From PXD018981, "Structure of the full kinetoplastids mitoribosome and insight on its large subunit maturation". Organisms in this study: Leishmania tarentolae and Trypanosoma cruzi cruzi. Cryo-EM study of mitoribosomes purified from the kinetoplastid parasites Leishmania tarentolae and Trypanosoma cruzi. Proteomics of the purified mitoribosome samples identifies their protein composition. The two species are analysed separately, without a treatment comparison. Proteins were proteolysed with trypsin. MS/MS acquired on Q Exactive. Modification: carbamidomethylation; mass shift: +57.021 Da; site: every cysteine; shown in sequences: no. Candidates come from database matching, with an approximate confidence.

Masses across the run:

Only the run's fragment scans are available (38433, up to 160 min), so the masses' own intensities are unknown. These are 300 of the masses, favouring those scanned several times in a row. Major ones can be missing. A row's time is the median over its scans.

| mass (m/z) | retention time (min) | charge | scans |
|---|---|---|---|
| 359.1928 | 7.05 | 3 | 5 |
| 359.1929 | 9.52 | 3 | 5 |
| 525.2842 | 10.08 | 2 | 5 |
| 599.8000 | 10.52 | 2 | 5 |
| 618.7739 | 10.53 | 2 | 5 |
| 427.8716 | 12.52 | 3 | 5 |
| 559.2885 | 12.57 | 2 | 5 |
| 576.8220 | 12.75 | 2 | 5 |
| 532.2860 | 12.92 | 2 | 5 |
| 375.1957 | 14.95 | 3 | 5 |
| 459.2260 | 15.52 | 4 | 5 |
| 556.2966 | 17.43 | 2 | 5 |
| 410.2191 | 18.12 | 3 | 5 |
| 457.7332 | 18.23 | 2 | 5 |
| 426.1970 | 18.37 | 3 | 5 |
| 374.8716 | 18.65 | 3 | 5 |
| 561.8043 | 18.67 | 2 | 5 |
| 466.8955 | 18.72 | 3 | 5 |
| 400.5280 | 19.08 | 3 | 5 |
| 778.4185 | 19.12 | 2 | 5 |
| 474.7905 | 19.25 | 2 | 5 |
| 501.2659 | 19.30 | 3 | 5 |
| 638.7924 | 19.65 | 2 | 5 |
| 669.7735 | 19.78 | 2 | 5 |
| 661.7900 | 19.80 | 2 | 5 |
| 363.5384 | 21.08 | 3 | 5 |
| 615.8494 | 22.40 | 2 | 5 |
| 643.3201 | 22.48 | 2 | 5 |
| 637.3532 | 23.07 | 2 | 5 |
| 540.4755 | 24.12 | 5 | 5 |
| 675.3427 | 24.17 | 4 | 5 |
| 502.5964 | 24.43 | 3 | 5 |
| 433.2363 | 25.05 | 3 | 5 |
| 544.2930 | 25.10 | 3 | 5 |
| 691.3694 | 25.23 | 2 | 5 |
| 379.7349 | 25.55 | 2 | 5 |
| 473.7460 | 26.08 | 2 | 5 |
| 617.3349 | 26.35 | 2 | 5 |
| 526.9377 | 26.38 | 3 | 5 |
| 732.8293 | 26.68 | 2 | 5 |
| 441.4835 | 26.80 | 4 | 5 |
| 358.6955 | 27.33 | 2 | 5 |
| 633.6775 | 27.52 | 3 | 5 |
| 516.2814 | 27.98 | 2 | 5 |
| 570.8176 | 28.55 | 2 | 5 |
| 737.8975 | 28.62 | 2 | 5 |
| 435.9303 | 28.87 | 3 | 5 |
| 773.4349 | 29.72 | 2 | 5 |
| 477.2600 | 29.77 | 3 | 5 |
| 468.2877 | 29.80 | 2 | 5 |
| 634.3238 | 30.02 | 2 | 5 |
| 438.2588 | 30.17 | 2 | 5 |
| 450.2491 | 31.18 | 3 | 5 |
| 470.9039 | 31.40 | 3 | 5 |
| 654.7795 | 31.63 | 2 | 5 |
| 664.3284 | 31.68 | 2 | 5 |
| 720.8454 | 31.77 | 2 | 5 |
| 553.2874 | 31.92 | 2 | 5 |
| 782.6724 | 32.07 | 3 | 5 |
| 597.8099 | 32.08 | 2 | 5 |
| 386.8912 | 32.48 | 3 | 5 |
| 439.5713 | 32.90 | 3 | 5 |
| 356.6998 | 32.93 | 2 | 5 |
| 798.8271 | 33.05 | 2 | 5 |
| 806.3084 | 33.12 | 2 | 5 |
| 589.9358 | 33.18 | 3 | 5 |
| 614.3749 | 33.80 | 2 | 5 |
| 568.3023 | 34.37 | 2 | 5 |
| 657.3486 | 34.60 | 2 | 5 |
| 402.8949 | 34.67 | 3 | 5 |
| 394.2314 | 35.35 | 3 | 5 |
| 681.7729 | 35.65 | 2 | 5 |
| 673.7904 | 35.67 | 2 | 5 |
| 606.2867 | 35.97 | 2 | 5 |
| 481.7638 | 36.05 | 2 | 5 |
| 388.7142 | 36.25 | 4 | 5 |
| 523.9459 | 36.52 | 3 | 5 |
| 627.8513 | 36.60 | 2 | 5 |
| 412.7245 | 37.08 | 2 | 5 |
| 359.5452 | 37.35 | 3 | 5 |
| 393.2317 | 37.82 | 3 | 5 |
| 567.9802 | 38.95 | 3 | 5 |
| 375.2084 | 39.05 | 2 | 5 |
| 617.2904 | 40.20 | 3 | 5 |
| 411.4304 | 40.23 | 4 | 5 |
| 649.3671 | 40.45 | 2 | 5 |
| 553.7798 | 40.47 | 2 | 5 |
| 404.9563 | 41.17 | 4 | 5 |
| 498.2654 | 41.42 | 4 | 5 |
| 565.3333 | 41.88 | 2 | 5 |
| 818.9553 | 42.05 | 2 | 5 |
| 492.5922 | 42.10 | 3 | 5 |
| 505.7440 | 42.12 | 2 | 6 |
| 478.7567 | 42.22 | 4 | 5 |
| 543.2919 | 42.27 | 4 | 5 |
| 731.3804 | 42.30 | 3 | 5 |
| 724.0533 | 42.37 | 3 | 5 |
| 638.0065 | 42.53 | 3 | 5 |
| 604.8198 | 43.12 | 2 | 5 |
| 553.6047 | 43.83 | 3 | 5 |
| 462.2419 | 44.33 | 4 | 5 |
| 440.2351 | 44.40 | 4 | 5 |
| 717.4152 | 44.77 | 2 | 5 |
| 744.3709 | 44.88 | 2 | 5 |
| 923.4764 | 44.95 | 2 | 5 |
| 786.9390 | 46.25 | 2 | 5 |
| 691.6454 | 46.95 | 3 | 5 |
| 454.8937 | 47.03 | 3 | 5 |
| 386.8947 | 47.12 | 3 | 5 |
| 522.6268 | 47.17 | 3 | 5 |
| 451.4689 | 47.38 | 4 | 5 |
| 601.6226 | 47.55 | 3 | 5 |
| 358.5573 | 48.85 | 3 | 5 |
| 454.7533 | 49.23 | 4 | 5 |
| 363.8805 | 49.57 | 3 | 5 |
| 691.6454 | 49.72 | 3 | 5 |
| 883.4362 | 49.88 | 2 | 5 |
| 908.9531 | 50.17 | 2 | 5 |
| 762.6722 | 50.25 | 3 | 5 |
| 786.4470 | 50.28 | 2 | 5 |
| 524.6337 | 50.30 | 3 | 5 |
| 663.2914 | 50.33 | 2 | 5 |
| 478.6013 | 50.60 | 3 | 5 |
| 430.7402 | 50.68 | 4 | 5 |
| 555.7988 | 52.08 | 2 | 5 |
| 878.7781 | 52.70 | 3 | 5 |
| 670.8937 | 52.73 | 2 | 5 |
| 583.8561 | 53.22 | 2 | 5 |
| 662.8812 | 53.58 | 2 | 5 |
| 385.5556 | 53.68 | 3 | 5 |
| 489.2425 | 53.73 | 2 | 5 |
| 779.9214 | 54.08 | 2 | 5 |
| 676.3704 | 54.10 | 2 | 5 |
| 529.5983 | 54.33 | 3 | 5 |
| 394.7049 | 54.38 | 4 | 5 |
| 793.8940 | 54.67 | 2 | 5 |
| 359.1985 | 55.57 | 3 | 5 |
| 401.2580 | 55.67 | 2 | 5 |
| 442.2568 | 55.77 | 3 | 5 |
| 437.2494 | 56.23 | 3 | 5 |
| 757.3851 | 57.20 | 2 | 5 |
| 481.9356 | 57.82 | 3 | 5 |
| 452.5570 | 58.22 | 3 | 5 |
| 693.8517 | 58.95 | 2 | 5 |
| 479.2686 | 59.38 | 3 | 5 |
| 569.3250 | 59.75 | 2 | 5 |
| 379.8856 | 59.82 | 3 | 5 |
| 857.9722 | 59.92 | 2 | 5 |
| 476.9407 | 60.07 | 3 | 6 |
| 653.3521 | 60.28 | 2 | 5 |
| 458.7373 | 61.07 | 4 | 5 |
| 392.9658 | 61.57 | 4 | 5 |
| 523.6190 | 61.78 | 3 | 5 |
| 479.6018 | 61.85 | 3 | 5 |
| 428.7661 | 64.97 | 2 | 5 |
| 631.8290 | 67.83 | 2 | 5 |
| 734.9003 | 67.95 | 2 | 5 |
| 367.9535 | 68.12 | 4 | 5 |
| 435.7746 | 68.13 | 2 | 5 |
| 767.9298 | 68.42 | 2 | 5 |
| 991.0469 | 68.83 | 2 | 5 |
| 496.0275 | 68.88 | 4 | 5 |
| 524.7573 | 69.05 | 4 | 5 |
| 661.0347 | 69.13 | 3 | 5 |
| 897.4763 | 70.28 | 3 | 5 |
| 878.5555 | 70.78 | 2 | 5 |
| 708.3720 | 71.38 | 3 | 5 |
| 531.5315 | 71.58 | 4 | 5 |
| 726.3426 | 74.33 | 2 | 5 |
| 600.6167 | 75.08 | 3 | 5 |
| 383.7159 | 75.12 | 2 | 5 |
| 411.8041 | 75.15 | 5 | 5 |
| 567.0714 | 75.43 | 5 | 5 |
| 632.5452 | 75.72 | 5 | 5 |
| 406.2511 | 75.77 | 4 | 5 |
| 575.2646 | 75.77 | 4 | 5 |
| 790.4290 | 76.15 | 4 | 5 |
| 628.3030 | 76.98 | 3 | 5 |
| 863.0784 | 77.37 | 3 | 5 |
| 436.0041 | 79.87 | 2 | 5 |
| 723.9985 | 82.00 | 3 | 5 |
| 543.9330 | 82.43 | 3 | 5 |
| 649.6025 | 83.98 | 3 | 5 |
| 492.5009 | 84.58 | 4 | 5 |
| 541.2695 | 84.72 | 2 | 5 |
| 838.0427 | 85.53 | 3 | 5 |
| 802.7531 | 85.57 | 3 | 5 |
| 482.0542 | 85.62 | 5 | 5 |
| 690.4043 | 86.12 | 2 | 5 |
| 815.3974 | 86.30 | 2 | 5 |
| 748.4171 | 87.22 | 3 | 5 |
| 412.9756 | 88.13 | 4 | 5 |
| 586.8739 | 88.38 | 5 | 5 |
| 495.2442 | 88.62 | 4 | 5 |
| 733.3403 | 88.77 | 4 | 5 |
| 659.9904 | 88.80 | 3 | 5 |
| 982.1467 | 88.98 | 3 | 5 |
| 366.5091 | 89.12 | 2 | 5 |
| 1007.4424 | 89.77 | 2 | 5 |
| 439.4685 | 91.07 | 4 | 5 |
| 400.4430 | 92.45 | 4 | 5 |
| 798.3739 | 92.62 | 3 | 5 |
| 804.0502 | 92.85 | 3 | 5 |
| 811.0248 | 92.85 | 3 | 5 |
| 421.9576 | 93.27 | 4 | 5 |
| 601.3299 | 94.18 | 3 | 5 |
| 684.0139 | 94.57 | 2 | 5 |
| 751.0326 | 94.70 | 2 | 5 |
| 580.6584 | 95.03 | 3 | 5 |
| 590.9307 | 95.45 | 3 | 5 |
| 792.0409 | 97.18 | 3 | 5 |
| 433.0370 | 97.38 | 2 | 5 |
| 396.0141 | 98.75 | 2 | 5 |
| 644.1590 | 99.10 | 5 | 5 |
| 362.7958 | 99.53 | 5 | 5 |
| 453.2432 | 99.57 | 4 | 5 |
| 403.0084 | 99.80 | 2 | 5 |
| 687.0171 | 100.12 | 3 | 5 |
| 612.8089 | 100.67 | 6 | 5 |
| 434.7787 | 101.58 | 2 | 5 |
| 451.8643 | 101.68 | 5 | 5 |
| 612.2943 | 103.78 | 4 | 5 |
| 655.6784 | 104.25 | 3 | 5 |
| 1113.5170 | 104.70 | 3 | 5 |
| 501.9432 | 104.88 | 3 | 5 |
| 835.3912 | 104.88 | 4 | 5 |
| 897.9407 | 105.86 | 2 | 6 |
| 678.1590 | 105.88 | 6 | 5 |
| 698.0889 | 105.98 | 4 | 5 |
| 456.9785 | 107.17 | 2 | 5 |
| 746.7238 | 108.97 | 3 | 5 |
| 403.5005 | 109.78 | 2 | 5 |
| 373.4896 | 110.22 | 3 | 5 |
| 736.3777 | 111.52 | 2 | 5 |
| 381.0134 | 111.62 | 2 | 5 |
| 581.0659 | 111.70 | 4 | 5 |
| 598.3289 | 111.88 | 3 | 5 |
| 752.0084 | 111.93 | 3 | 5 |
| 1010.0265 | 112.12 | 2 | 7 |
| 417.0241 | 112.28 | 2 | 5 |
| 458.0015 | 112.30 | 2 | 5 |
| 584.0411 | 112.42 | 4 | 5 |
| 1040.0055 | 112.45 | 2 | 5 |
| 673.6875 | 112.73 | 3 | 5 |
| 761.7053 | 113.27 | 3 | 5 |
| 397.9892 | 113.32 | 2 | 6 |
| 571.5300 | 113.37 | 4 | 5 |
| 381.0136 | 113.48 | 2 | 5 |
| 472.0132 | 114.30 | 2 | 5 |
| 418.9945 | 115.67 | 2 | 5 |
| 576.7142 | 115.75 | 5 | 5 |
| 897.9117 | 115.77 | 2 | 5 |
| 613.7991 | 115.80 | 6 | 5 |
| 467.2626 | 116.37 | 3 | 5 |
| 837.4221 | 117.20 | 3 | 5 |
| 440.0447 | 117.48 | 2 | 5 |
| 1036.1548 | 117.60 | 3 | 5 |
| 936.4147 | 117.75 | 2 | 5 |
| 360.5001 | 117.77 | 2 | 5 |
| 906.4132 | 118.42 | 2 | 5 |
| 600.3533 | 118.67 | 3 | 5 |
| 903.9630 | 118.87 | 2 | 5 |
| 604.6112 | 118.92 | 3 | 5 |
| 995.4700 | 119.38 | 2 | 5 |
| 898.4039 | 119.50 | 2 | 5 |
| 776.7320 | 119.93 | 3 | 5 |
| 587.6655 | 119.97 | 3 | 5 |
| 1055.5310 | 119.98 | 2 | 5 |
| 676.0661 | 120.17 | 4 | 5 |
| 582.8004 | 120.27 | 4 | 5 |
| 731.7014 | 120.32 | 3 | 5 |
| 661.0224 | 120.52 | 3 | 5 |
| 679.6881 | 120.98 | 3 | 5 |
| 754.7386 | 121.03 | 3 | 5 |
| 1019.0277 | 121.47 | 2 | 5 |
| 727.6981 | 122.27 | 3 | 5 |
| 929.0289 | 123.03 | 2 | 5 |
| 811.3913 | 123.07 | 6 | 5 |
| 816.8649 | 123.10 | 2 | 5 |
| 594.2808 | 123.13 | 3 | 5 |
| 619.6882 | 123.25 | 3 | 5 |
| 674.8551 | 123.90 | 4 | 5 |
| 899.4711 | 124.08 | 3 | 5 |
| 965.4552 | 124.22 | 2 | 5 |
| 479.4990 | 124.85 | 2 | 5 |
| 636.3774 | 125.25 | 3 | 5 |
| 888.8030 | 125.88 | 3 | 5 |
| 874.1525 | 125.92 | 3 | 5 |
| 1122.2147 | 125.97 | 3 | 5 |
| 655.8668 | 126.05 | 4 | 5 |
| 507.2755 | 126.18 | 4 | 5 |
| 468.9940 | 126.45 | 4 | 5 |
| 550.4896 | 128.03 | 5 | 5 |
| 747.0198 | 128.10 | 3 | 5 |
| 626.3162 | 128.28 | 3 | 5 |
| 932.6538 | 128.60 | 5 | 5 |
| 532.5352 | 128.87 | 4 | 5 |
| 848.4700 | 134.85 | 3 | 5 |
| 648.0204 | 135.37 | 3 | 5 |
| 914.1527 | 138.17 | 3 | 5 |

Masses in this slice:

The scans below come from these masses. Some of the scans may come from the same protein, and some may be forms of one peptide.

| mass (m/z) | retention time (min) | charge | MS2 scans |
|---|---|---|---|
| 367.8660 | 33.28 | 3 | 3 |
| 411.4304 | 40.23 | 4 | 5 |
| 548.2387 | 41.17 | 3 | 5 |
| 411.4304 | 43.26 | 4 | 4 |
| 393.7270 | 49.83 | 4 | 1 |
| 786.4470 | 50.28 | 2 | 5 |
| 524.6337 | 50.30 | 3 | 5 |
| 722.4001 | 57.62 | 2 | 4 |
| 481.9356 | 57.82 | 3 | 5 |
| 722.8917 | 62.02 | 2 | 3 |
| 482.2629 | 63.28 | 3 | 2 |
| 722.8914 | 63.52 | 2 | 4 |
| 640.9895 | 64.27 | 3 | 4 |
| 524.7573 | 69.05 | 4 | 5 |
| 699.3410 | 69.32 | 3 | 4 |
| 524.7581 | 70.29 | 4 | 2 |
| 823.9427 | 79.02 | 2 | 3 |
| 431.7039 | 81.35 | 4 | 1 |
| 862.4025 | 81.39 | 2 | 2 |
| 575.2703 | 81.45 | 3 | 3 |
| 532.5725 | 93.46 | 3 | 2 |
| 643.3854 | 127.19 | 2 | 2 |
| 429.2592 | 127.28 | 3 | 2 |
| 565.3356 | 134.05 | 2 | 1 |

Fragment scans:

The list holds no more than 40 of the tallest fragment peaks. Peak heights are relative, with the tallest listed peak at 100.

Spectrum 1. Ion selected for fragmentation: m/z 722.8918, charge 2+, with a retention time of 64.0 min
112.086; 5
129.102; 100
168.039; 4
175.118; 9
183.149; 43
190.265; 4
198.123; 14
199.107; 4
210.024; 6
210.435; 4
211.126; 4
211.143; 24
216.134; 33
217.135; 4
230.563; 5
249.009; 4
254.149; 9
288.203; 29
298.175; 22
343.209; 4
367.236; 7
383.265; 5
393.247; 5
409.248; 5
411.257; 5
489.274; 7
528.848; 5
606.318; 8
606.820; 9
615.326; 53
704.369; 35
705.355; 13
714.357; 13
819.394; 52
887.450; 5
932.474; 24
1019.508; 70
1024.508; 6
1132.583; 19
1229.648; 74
Hits:
1. SKPLSLN(deam)TNSNLR | moderate
2. SKPLSLNTN(deam)SNLR | very weak
Too few site-determining ions to place the modification firmly.
Peak annotations (first sequence):
mz,ion
175.118,y1
288.203,y2
489.274,y4
704.369,y6
819.394,y7
932.474,y8
1019.508,y9
1132.583,y10
1229.648,y11
615.326,y11++
216.134,b2
606.318,y11-H2O++
606.820,y11-NH3++
198.123,b2-H2O
199.107,b2-NH3
409.248,b4-NH3
183.149,internal PL-CO
211.143,internal PL
298.175,internal PLS
411.257,internal PLSL
112.086,imm(R-NH3)
217.135,b2 M+1

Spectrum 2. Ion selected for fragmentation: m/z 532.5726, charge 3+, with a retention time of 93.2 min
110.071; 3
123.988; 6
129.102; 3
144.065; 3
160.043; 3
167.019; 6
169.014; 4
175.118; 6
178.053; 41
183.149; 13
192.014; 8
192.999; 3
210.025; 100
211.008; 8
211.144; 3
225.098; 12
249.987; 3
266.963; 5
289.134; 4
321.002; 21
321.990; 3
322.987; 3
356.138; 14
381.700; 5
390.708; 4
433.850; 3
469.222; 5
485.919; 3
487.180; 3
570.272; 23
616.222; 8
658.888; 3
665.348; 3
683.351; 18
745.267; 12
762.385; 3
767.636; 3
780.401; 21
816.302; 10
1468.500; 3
Hits:
1. SHMMEEAPLTYMR | very strong
Peak annotations:
mz,ion
175.118,y1
469.222,y3
570.272,y4
683.351,y5
780.401,y6
390.708,y6++
225.098,b2
356.138,b3
487.180,b4
616.222,b5
745.267,b6
816.302,b7
289.134,y2-NH3
665.348,y5-H2O
381.700,y6-H2O++
110.071,imm(H)

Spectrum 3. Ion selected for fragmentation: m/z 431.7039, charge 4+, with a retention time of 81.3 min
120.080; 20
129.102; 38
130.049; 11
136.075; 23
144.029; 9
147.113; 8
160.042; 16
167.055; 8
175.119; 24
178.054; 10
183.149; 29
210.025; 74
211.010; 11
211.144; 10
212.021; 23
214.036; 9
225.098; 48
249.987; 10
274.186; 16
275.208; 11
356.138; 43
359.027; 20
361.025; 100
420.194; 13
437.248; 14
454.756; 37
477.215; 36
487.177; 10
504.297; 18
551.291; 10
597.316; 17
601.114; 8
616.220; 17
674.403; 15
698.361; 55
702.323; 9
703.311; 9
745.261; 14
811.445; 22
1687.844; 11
Compared with scan 2, this peptide measures about 128.09 Da heavier. The peaks in common include scan 2's b2, b3, b4, b5 and b6. Shifted by that mass, divided by the ion's charge: scan 2's y3 to 597.316 (y4 here), y4 to 698.361 (y5 here), y5 to 811.445 (y6 here), y6++ to 454.756 (y7++ here).
Hits:
1. SHMMEEAPLTYMRK | very strong
Peak annotations:
mz,ion
147.113,y1
597.316,y4
698.361,y5
811.445,y6
454.756,y7++
225.098,b2
356.138,b3
487.177,b4
616.220,b5
745.261,b6
129.102,y1-H2O
136.075,imm(Y)

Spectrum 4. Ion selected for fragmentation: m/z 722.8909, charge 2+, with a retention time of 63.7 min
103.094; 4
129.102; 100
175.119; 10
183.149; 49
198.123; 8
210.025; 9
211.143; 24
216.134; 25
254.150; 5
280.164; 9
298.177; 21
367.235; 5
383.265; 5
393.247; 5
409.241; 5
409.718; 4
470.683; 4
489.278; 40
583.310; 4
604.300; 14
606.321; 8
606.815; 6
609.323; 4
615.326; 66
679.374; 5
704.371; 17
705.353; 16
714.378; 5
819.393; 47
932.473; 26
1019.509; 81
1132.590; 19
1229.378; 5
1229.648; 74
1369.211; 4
Hits:
1. SKPLSLNTN(deam)SNLR | very strong
Peak annotations:
mz,ion
175.119,y1
489.278,y4
604.300,y5
705.353,y6
819.393,y7
932.473,y8
1019.509,y9
1132.590,y10
1229.648,y11
615.326,y11++
679.374,y12++
216.134,b2
606.321,y11-H2O++
606.815,y11-NH3++
198.123,b2-H2O
409.241,b4-NH3
714.378,parent-NH3++
183.149,internal PL-CO
211.143,internal PL
280.164,internal PLS-H2O
298.177,internal PLS

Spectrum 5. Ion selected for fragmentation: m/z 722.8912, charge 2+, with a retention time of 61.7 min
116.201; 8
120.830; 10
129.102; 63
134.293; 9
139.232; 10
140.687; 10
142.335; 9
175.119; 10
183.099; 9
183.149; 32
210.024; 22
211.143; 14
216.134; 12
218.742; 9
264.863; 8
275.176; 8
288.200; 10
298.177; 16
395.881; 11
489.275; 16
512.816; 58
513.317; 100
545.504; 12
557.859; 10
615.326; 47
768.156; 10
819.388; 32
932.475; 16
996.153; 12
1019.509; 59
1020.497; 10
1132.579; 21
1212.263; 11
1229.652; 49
Same precursor as scan 4, but 2 min earlier. Shared peaks include that scan's y1, y4, y7, y8, y9, y10, y11 and y11++.
Hits:
1. SKPLSLNTN(deam)SNLR | moderate
2. SKPLSLN(deam)TNSNLR | very weak
Too few site-determining ions to place the modification firmly.
Peak annotations (first sequence):
mz,ion
175.119,y1
288.200,y2
489.275,y4
819.388,y7
932.475,y8
1019.509,y9
1132.579,y10
1229.652,y11
615.326,y11++
216.134,b2
298.177,internal PLS

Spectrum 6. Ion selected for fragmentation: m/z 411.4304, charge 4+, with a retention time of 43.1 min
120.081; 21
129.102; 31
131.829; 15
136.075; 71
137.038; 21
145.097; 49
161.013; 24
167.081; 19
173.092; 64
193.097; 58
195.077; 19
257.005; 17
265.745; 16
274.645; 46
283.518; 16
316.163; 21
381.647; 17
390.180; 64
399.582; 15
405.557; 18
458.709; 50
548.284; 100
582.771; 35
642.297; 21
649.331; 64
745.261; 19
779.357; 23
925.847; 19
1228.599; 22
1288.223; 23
Hits:
1. EEGYTFHHNEHSR | strong
Peak annotations:
mz,ion
642.297,y5
779.357,y6
390.180,y6++
458.709,y7++
582.771,y9++
120.081,imm(F)
136.075,imm(Y)

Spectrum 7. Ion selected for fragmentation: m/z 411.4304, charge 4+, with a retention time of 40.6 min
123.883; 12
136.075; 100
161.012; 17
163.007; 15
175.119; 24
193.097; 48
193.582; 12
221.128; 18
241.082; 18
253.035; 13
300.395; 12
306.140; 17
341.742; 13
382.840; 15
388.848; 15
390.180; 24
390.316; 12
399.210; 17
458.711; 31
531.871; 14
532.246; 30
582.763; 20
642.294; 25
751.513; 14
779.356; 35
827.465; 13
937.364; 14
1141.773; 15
The same precursor as scan 6, but 2 min earlier. Shared peaks include scan 6's y5, y6, y6++, y7++ and y9++.
Hits:
1. EEGYTFHHNEHSR | very strong
Peak annotations:
mz,ion
175.119,y1
399.210,y3
642.294,y5
779.356,y6
390.180,y6++
458.711,y7++
306.140,y7+++
532.246,y8++
582.763,y9++
388.848,y9+++
241.082,b2-H2O
136.075,imm(Y)

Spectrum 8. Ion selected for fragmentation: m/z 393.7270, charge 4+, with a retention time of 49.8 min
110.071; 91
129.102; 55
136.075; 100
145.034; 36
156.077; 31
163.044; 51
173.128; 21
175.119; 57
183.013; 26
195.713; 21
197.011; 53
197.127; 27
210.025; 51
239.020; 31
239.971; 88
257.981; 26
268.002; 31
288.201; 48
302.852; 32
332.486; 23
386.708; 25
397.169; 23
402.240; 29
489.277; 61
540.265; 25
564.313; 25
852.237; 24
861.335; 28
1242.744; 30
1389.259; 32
Hits:
1. KSKPLSLNTNSNLR | strong
Peak annotations:
mz,ion
175.119,y1
288.201,y2
402.240,y3
489.277,y4

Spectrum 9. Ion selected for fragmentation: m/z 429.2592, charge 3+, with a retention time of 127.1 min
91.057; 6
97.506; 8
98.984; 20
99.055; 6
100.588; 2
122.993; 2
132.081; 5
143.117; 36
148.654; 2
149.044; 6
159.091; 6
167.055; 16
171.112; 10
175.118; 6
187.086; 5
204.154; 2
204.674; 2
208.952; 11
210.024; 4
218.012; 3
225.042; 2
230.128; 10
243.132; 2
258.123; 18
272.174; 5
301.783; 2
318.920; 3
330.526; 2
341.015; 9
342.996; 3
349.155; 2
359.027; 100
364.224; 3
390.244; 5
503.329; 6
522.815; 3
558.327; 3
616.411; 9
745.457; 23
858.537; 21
Hits:
1. AVAWIELLSKR | very strong
Peak annotations:
mz,ion
175.118,y1
390.244,y3
503.329,y4
616.411,y5
745.457,y6
858.537,y7
522.815,y8++
558.327,y9++
171.112,b2
364.224,y6-H2O++
143.117,a2
159.091,imm(W)

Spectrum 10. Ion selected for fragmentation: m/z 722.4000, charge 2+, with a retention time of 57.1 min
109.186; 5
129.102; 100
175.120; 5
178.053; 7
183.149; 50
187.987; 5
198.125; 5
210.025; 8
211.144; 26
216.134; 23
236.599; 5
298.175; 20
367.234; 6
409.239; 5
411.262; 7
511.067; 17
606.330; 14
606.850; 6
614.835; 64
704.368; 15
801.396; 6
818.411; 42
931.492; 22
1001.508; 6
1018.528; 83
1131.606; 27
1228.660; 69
Relative to scan 4, the neutral mass is about 0.98 Da lighter. Recurring here: scan 4's b2 and y1. Shifted by that mass: scan 4's y6 to 704.368, y7 to 818.411, y8 to 931.492, y9 to 1018.528, y10 to 1131.606.
Hits:
1. SKPLSLNTNSNLR | very strong
Peak annotations:
mz,ion
175.120,y1
704.368,y6
818.411,y7
931.492,y8
1018.528,y9
1131.606,y10
1228.660,y11
614.835,y11++
216.134,b2
1001.508,y9-NH3
606.330,y11-NH3++
198.125,b2-H2O
409.239,b4-NH3
183.149,internal PL-CO
211.144,internal PL
298.175,internal PLS
411.262,internal PLSL

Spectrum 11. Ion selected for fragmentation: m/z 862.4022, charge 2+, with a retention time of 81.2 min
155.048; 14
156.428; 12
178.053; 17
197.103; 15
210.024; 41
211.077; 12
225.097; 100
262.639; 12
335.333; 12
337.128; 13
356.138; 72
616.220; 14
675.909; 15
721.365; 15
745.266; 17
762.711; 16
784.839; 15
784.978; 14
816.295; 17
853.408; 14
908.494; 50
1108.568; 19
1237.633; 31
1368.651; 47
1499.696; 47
The same neutral mass as scan 3, in a different charge state and at about the same time. Shared peaks include scan 3's b2, b3, b5 and b6.
Hits:
1. SHMMEEAPLTYMRK | strong
Peak annotations:
mz,ion
908.494,y7
1108.568,y9
1237.633,y10
1368.651,y11
1499.696,y12
225.097,b2
356.138,b3
616.220,b5
745.266,b6
816.295,b7
197.103,a2
853.408,parent-H2O++

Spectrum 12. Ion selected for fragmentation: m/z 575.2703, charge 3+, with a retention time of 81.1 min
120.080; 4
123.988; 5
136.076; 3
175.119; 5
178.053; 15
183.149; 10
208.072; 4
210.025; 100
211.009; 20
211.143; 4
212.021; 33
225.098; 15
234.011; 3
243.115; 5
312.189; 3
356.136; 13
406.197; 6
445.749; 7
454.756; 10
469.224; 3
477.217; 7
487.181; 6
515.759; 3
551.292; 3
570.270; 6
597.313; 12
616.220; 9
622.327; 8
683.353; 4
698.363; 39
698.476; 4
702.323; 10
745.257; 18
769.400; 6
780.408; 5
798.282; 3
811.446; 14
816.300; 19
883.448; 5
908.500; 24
Same neutral mass as scan 11, in a different charge state and at about the same time. Shared peaks include scan 11's b2, b3, b5, b6, b7 and y7.
Hits:
1. SHMMEEAPLTYMRK | very strong
Peak annotations:
mz,ion
597.313,y4
698.363,y5
811.446,y6
908.500,y7
454.756,y7++
225.098,b2
356.136,b3
487.181,b4
616.220,b5
745.257,b6
816.300,b7
445.749,y7-H2O++
798.282,b7-H2O
183.149,internal PL-CO
211.143,internal PL
312.189,internal PLT
136.076,imm(Y)

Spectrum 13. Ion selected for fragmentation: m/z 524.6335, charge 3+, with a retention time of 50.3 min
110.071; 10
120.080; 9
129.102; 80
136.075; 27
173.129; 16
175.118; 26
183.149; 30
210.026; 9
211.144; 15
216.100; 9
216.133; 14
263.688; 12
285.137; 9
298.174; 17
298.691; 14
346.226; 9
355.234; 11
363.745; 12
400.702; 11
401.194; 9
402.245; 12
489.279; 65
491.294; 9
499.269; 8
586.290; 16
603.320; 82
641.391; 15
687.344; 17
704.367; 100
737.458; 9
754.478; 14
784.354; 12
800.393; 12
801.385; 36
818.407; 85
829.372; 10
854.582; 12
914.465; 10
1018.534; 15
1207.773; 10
The same neutral mass as scan 8, at another charge and at about the same time. The peaks in common include that scan's y1, y3 and y4.
Hits:
1. KSKPLSLNTNSNLR | very strong
Peak annotations:
mz,ion
175.118,y1
402.245,y3
489.279,y4
603.320,y5
704.367,y6
818.407,y7
1018.534,y9
216.133,b2
641.391,b6
754.478,b7
586.290,y5-NH3
687.344,y6-NH3
800.393,y7-H2O
801.385,y7-NH3
400.702,y7-H2O++
401.194,y7-NH3++
914.465,y8-NH3
737.458,b7-NH3
183.149,internal PL-CO
211.144,internal PL
298.174,internal PLS

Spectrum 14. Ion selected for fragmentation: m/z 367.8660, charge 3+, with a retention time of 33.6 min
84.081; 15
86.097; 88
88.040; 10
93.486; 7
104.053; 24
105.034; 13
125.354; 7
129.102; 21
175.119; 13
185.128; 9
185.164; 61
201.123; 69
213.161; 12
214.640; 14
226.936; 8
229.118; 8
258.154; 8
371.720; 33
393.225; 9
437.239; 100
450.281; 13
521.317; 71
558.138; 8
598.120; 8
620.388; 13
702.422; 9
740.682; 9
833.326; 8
Hits:
1. DLMAKDRPR | strong
Peak annotations:
mz,ion
175.119,y1
214.640,y3++
371.720,y6++
437.239,y7++
229.118,b2
88.040,a1
201.123,a2
84.081,imm(K-NH3)
86.097,imm(L/I)
104.053,imm(M)

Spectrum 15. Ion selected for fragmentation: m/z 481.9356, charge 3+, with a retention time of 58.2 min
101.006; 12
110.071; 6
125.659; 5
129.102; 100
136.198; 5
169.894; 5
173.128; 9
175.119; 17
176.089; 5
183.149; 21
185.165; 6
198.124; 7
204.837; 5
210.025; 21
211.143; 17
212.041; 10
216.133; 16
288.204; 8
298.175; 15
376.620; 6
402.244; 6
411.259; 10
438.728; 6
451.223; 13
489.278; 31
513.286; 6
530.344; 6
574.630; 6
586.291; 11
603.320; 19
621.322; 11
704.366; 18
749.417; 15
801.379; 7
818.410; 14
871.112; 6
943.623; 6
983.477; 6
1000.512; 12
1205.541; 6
The same neutral mass as scan 10, in a different charge state. Recurring here: that scan's b2, y1, y6 and y7.
Hits:
1. SKPLSLNTNSNLR | very strong
Peak annotations:
mz,ion
175.119,y1
288.204,y2
402.244,y3
489.278,y4
603.320,y5
704.366,y6
818.410,y7
216.133,b2
586.291,y5-NH3
801.379,y7-NH3
1000.512,y9-H2O
198.124,b2-H2O
298.175,internal PLS
411.259,internal PLSL

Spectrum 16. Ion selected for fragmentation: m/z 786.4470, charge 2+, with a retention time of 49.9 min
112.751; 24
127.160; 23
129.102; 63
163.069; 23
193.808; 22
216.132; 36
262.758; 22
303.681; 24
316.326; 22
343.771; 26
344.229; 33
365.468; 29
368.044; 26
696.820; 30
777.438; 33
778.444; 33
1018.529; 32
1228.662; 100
Against scan 10, the neutral mass is about 128.09 Da heavier. Shared peaks include scan 10's y9 and y11. Shifted by that mass: that scan's b2 to 344.229 (b3 here).
Hits:
1. KSKPLSLNTNSNLR | weak
Peak annotations:
mz,ion
1018.529,y9
1228.662,y11
216.132,b2
344.229,b3
777.438,parent-H2O++

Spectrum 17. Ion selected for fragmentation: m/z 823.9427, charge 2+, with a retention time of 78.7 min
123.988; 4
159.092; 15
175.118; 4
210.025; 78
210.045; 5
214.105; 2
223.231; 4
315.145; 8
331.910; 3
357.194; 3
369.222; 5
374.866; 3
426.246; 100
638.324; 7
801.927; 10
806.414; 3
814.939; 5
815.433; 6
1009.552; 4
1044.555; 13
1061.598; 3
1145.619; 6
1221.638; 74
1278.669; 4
Hits:
1. VAWQTPVARPDGPPR | strong
Peak annotations:
mz,ion
175.118,y1
369.222,y3
426.246,y4
638.324,y6
1061.598,y10
357.194,b3
1009.552,b9
1221.638,b11
1278.669,b12
1044.555,y10-NH3
1145.619,y11-NH3
814.939,parent-H2O++
815.433,parent-NH3++
315.145,internal WQ
159.092,imm(W)

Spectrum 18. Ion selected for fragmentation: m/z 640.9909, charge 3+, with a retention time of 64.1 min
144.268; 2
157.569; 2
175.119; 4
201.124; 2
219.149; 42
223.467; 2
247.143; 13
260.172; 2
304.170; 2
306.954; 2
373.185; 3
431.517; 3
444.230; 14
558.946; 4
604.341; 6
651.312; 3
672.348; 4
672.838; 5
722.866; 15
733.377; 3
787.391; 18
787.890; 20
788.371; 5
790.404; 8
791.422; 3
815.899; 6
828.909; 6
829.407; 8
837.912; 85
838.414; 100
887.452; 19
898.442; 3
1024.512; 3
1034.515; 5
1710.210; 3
Hits:
1. FVTETYRHPGETLQSR | very strong
Peak annotations:
mz,ion
175.119,y1
604.341,y5
733.377,y6
790.404,y7
887.452,y8
444.230,y8++
1024.512,y9
672.348,y11++
722.866,y12++
787.391,y13++
837.912,y14++
558.946,y14+++
247.143,b2
1034.515,b8
373.185,y3-NH3
828.909,y14-H2O++
829.407,y14-NH3++
219.149,a2
201.124,internal VT
787.890,y13++ M+1
838.414,y14++ M+1

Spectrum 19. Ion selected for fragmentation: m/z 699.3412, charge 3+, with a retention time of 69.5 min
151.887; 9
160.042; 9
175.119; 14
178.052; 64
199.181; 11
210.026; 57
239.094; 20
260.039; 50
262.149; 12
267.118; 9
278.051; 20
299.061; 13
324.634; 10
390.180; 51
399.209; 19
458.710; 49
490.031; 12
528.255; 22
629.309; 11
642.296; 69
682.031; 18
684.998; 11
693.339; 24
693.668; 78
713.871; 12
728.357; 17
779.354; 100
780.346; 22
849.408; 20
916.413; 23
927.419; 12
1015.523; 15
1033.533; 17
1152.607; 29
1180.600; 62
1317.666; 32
Compared with scan 6, the neutral mass is about 453.31 Da heavier. Shared peaks include that scan's y5, y6, y6++ and y7++.
Hits:
1. LLAREEGYTFHHNEHSR | very strong
Peak annotations:
mz,ion
175.119,y1
262.149,y2
399.209,y3
528.255,y4
642.296,y5
779.354,y6
390.180,y6++
916.413,y7
458.710,y7++
1033.533,b9
1180.600,b10
1317.666,b11
849.408,b14++
1015.523,b9-H2O
199.181,a2
1152.607,a10
693.339,parent-H2O+++
693.668,parent-NH3+++

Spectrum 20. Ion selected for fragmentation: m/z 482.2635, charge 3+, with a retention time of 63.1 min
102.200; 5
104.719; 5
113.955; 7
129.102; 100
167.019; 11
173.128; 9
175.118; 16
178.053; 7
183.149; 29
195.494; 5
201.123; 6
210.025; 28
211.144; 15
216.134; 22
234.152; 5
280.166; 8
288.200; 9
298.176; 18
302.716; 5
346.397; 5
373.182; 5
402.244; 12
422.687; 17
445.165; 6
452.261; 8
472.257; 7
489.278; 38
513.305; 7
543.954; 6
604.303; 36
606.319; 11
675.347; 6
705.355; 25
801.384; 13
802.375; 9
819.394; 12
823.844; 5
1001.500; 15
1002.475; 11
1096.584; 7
Same neutral mass as scan 4, at another charge. Recurring here: scan 4's b2, y1, y4, y5, y6 and y7.
Hits:
1. SKPLSLNTN(deam)SNLR | very strong
Peak annotations:
mz,ion
175.118,y1
288.200,y2
402.244,y3
489.278,y4
604.303,y5
705.355,y6
819.394,y7
216.134,b2
513.305,b5
472.257,y4-NH3
801.384,y7-H2O
802.375,y7-NH3
1001.500,y9-H2O
1002.475,y9-NH3
606.319,y11-H2O++
173.128,internal LS-CO
183.149,internal PL-CO
201.123,internal LS
211.144,internal PL
280.166,internal PLS-H2O
298.176,internal PLS

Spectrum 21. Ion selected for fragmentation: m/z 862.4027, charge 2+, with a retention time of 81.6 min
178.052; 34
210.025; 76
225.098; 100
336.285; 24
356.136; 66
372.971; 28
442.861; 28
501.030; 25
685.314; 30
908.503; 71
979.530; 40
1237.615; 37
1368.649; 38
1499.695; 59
Same precursor as scan 11 and at about the same time. Recurring here: that scan's b2, b3, y7, y10, y11 and y12.
Hits:
1. SHMMEEAPLTYMRK | strong
Peak annotations:
mz,ion
908.503,y7
979.530,y8
1237.615,y10
1368.649,y11
1499.695,y12
225.098,b2
356.136,b3

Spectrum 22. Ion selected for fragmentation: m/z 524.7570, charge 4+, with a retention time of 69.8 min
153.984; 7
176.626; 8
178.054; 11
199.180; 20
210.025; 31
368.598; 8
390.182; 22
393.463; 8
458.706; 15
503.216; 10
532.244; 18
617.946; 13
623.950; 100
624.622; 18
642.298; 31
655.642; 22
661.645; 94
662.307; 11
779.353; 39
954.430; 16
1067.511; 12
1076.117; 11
The same neutral mass as scan 19, in a different charge state and at about the same time. Recurring here: scan 19's y5, y6, y6++ and y7++.
Hits:
1. LLAREEGYTFHHNEHSR | strong
Peak annotations:
mz,ion
642.298,y5
779.353,y6
390.182,y6++
458.706,y7++
532.244,y8++
623.950,y15+++
661.645,y16+++
199.180,a2

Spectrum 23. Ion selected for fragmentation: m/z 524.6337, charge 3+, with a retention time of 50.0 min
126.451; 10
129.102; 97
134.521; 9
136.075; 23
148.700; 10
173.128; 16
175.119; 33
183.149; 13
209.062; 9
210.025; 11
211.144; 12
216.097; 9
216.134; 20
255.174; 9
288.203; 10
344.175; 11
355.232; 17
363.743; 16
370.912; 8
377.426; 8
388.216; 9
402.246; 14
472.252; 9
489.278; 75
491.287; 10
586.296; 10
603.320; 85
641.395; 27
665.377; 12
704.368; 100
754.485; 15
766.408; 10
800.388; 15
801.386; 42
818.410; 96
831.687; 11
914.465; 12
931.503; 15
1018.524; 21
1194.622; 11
Same neutral mass as scan 8, at another charge and at about the same time. The peaks in common include that scan's y1, y2, y3 and y4.
Hits:
1. KSKPLSLNTNSNLR | very strong
Peak annotations:
mz,ion
175.119,y1
288.203,y2
402.246,y3
489.278,y4
603.320,y5
704.368,y6
818.410,y7
1018.524,y9
216.134,b2
641.395,b6
754.485,b7
472.252,y4-NH3
586.296,y5-NH3
344.175,y6-NH3++
801.386,y7-NH3
914.465,y8-NH3
183.149,internal PL-CO
211.144,internal PL
216.097,internal NT

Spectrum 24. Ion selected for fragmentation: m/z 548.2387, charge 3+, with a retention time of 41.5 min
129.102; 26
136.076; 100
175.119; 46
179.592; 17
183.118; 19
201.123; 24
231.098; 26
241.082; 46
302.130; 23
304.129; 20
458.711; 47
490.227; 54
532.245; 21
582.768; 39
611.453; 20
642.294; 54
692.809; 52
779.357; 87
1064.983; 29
Same neutral mass as scan 6, in a different charge state, but 2 min earlier. Shared peaks include scan 6's y5, y6, y7++ and y9++.
Hits:
1. EEGYTFHHNEHSR | very strong
Peak annotations:
mz,ion
175.119,y1
642.294,y5
779.357,y6
458.711,y7++
532.245,y8++
582.768,y9++
692.809,y11++
241.082,b2-H2O
231.098,a2
136.076,imm(Y)

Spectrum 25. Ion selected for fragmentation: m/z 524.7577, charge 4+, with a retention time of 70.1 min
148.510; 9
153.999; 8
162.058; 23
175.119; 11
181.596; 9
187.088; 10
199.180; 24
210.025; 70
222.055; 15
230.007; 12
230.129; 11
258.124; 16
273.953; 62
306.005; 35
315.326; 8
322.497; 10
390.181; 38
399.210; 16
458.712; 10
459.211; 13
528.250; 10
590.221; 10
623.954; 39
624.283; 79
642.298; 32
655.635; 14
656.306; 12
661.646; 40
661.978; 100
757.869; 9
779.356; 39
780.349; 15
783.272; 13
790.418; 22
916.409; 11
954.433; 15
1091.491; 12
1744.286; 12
The same neutral mass as scan 19, in a different charge state. Shared peaks include that scan's y1, y3, y4, y5, y6, y6++, y7 and y7++.
Hits:
1. LLAREEGYTFHHNEHSR | very strong
Peak annotations:
mz,ion
175.119,y1
399.210,y3
528.250,y4
642.298,y5
779.356,y6
390.181,y6++
916.409,y7
458.712,y7++
623.954,y15+++
661.646,y16+++
624.283,y5-H2O
199.180,a2

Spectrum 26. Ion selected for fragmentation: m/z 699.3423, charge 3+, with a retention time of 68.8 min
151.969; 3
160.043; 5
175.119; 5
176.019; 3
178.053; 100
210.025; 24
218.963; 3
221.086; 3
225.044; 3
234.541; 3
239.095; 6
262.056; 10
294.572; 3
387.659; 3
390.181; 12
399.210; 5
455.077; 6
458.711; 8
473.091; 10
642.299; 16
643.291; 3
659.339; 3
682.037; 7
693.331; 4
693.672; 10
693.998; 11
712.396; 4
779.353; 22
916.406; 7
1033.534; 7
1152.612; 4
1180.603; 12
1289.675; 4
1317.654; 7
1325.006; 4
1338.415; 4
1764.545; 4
The same precursor as scan 19. Shared peaks include that scan's b11, y1, y3, y5, y6, y6++, y7 and y7++.
Hits:
1. LLAREEGYTFHHNEHSR | strong
Peak annotations:
mz,ion
175.119,y1
399.210,y3
642.299,y5
779.353,y6
390.181,y6++
916.406,y7
458.711,y7++
712.396,b6
1033.534,b9
1180.603,b10
1317.654,b11
659.339,b11++
1152.612,a10
693.331,parent-H2O+++
693.672,parent-NH3+++

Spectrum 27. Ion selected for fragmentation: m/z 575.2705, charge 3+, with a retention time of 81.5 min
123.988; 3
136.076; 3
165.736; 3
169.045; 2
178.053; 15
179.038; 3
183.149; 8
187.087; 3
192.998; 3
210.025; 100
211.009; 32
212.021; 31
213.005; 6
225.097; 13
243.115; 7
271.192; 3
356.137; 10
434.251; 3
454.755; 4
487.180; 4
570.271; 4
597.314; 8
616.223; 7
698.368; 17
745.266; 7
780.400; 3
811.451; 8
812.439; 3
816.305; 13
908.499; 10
Same neutral mass as scan 11, at another charge and at about the same time. The peaks in common include that scan's b2, b3, b5, b6, b7 and y7.
Hits:
1. SHMMEEAPLTYMRK | very strong
Peak annotations:
mz,ion
434.251,y3
597.314,y4
698.368,y5
811.451,y6
908.499,y7
454.755,y7++
225.097,b2
356.137,b3
487.180,b4
616.223,b5
745.266,b6
816.305,b7
136.076,imm(Y)

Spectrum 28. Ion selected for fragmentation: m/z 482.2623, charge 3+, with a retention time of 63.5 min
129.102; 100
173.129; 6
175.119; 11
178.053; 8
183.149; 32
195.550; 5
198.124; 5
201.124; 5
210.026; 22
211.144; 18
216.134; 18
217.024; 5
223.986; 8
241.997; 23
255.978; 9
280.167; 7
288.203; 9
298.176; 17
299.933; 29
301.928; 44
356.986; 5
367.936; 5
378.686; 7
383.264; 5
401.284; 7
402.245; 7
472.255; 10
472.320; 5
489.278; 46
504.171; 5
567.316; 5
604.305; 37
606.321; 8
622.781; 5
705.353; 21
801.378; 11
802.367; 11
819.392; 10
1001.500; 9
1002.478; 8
The same neutral mass as scan 4, in a different charge state and at about the same time. The peaks in common include that scan's b2, y1, y4, y5, y6 and y7.
Hits:
1. SKPLSLNTN(deam)SNLR | very strong
Peak annotations:
mz,ion
175.119,y1
288.203,y2
402.245,y3
489.278,y4
604.305,y5
705.353,y6
819.392,y7
216.134,b2
472.255,y4-NH3
801.378,y7-H2O
802.367,y7-NH3
1001.500,y9-H2O
1002.478,y9-NH3
606.321,y11-H2O++
198.124,b2-H2O
280.167,internal PLS-H2O
298.176,internal PLS

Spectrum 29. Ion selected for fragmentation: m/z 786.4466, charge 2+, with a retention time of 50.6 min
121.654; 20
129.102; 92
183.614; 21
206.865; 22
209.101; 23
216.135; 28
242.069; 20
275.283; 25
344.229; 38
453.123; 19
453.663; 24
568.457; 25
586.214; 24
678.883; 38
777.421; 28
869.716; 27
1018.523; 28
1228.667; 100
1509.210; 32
Against scan 10, the neutral mass is about 128.09 Da heavier. The peaks in common include scan 10's y9 and y11. Moved by the same mass, divided by the ion's charge: scan 10's b2 to 344.229 (b3 here), y11++ to 678.883 (y12++ here).
Hits:
1. KSKPLSLNTNSNLR | weak
Peak annotations:
mz,ion
1018.523,y9
1228.667,y11
678.883,y12++
216.135,b2
344.229,b3

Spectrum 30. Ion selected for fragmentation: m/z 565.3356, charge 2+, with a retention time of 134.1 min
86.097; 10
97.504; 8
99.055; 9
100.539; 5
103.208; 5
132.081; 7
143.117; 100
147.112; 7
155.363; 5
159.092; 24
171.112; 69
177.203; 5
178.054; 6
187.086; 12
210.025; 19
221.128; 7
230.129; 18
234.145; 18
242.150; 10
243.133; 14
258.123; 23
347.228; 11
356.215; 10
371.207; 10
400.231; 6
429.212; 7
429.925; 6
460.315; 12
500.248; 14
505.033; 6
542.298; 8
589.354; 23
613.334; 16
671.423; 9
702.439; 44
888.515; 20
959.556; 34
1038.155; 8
Relative to scan 9, this peptide measures about 156.10 Da lighter. Recurring here: that scan's b2. Shifted by that mass: scan 9's y3 to 234.145 (y2 here), y4 to 347.228 (y3 here), y5 to 460.315 (y4 here), y6 to 589.354 (y5 here), y7 to 702.439 (y6 here).
Hits:
1. AVAWIELLSK | very strong
Peak annotations:
mz,ion
147.112,y1
234.145,y2
347.228,y3
460.315,y4
589.354,y5
702.439,y6
888.515,y7
959.556,y8
171.112,b2
242.150,b3
143.117,a2
230.129,internal AW-CO
243.133,internal IE
258.123,internal AW
356.215,internal IEL
371.207,internal AWI
429.212,internal WIE
500.248,internal AWIE
542.298,internal WIEL
86.097,imm(L/I)
159.092,imm(W)

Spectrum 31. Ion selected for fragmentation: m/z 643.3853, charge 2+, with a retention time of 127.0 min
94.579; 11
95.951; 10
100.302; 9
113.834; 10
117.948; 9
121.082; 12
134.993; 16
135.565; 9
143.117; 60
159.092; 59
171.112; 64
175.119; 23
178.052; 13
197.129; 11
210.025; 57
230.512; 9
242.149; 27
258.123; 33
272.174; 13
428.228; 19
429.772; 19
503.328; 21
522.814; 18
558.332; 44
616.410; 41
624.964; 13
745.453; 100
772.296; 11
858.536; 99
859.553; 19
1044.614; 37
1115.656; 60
Same neutral mass as scan 9, at another charge and at about the same time. Recurring here: scan 9's b2, y1, y4, y5, y6, y7, y8++ and y9++.
Hits:
1. AVAWIELLSKR | very strong
Peak annotations:
mz,ion
175.119,y1
503.328,y4
616.410,y5
745.453,y6
858.536,y7
429.772,y7++
1044.614,y8
522.814,y8++
1115.656,y9
558.332,y9++
171.112,b2
242.149,b3
428.228,b4
143.117,a2
258.123,internal AW
159.092,imm(W)

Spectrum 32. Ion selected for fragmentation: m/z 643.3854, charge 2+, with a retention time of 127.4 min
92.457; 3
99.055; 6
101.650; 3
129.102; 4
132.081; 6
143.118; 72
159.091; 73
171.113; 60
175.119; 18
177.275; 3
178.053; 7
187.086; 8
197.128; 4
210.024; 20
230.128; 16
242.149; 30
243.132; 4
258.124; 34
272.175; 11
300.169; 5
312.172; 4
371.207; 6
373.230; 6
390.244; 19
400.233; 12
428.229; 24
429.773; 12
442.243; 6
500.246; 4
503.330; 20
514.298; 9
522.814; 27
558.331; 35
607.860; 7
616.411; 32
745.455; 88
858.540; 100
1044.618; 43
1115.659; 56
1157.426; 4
Same precursor as scan 31 and at about the same time. The peaks in common include that scan's y5, y6, y7, y7++, y8, y8++, y9 and y9++.
Hits:
1. AVAWIELLSKR | very strong
Peak annotations:
mz,ion
175.119,y1
390.244,y3
503.330,y4
616.411,y5
745.455,y6
373.230,y6++
858.540,y7
429.773,y7++
1044.618,y8
522.814,y8++
1115.659,y9
558.331,y9++
607.860,y10++
171.113,b2
242.149,b3
428.229,b4
514.298,y8-NH3++
143.118,a2
400.233,a4
230.128,internal AW-CO
243.132,internal IE
258.124,internal AW
272.175,internal WI-CO
300.169,internal WI
371.207,internal AWI
500.246,internal AWIE
159.091,imm(W)

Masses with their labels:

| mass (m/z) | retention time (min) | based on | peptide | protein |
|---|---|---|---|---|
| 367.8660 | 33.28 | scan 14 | DLMAKDRPR | Uncharacterized protein (A0A7J6Y819) |
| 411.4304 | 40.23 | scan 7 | EEGYTFHHNEHSR | Uncharacterized protein (A0A7J6Y819) |
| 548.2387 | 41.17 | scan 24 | EEGYTFHHNEHSR | Uncharacterized protein (A0A7J6Y819) |
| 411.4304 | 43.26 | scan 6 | EEGYTFHHNEHSR | Uncharacterized protein (A0A7J6Y819) |
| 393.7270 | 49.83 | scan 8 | KSKPLSLNTNSNLR | Uncharacterized protein (A0A7J6Y819) |
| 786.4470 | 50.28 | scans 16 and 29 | KSKPLSLNTNSNLR (uncertain) | Uncharacterized protein (A0A7J6Y819), if the peptide is right |
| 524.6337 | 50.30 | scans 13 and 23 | KSKPLSLNTNSNLR | Uncharacterized protein (A0A7J6Y819) |
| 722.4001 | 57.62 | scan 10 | SKPLSLNTNSNLR | Uncharacterized protein (A0A7J6Y819) |
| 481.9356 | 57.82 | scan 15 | SKPLSLNTNSNLR | Uncharacterized protein (A0A7J6Y819) |
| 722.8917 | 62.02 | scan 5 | SKPLSLNTN(deam)SNLR (site uncertain) | Uncharacterized protein (A0A7J6Y819) |
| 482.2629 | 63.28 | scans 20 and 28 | SKPLSLNTN(deam)SNLR | Uncharacterized protein (A0A7J6Y819) |
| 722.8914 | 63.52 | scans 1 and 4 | SKPLSLNTN(deam)SNLR | Uncharacterized protein (A0A7J6Y819) |
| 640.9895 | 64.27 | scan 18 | FVTETYRHPGETLQSR | Uncharacterized protein (A0A7J6Y819) |
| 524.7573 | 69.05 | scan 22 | LLAREEGYTFHHNEHSR | Uncharacterized protein (A0A7J6Y819) |
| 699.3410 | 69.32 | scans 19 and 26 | LLAREEGYTFHHNEHSR | Uncharacterized protein (A0A7J6Y819) |
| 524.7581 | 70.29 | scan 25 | LLAREEGYTFHHNEHSR | Uncharacterized protein (A0A7J6Y819) |
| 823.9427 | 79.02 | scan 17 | VAWQTPVARPDGPPR | Uncharacterized protein (A0A7J6Y819) |
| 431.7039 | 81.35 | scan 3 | SHMMEEAPLTYMRK | Uncharacterized protein (A0A7J6Y819) |
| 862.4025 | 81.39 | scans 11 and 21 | SHMMEEAPLTYMRK | Uncharacterized protein (A0A7J6Y819) |
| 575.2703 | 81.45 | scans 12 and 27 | SHMMEEAPLTYMRK | Uncharacterized protein (A0A7J6Y819) |
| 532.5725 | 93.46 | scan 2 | SHMMEEAPLTYMR | Uncharacterized protein (A0A7J6Y819) |
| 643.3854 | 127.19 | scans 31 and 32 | AVAWIELLSKR | Uncharacterized protein (A0A7J6Y819) |
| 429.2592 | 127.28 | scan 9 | AVAWIELLSKR | Uncharacterized protein (A0A7J6Y819) |
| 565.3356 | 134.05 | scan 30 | AVAWIELLSK | Uncharacterized protein (A0A7J6Y819) |

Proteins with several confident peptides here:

- Scans 1, 2, 3, 4, 5, 6, 7, 8, 9, 10, 11, 12, 13, 14, 15, 17, 18, 19, 20, 21, 22, 23, 24, 25, 26, 27, 28, 30, 31 and 32: 11 peptides of Uncharacterized protein (ECC02_004773, A0A7J6Y819, Trypanosoma cruzi). These scans cover residues 469-477 and 482-567 of its 678 residues. Scans 16 and 29 may belong here too.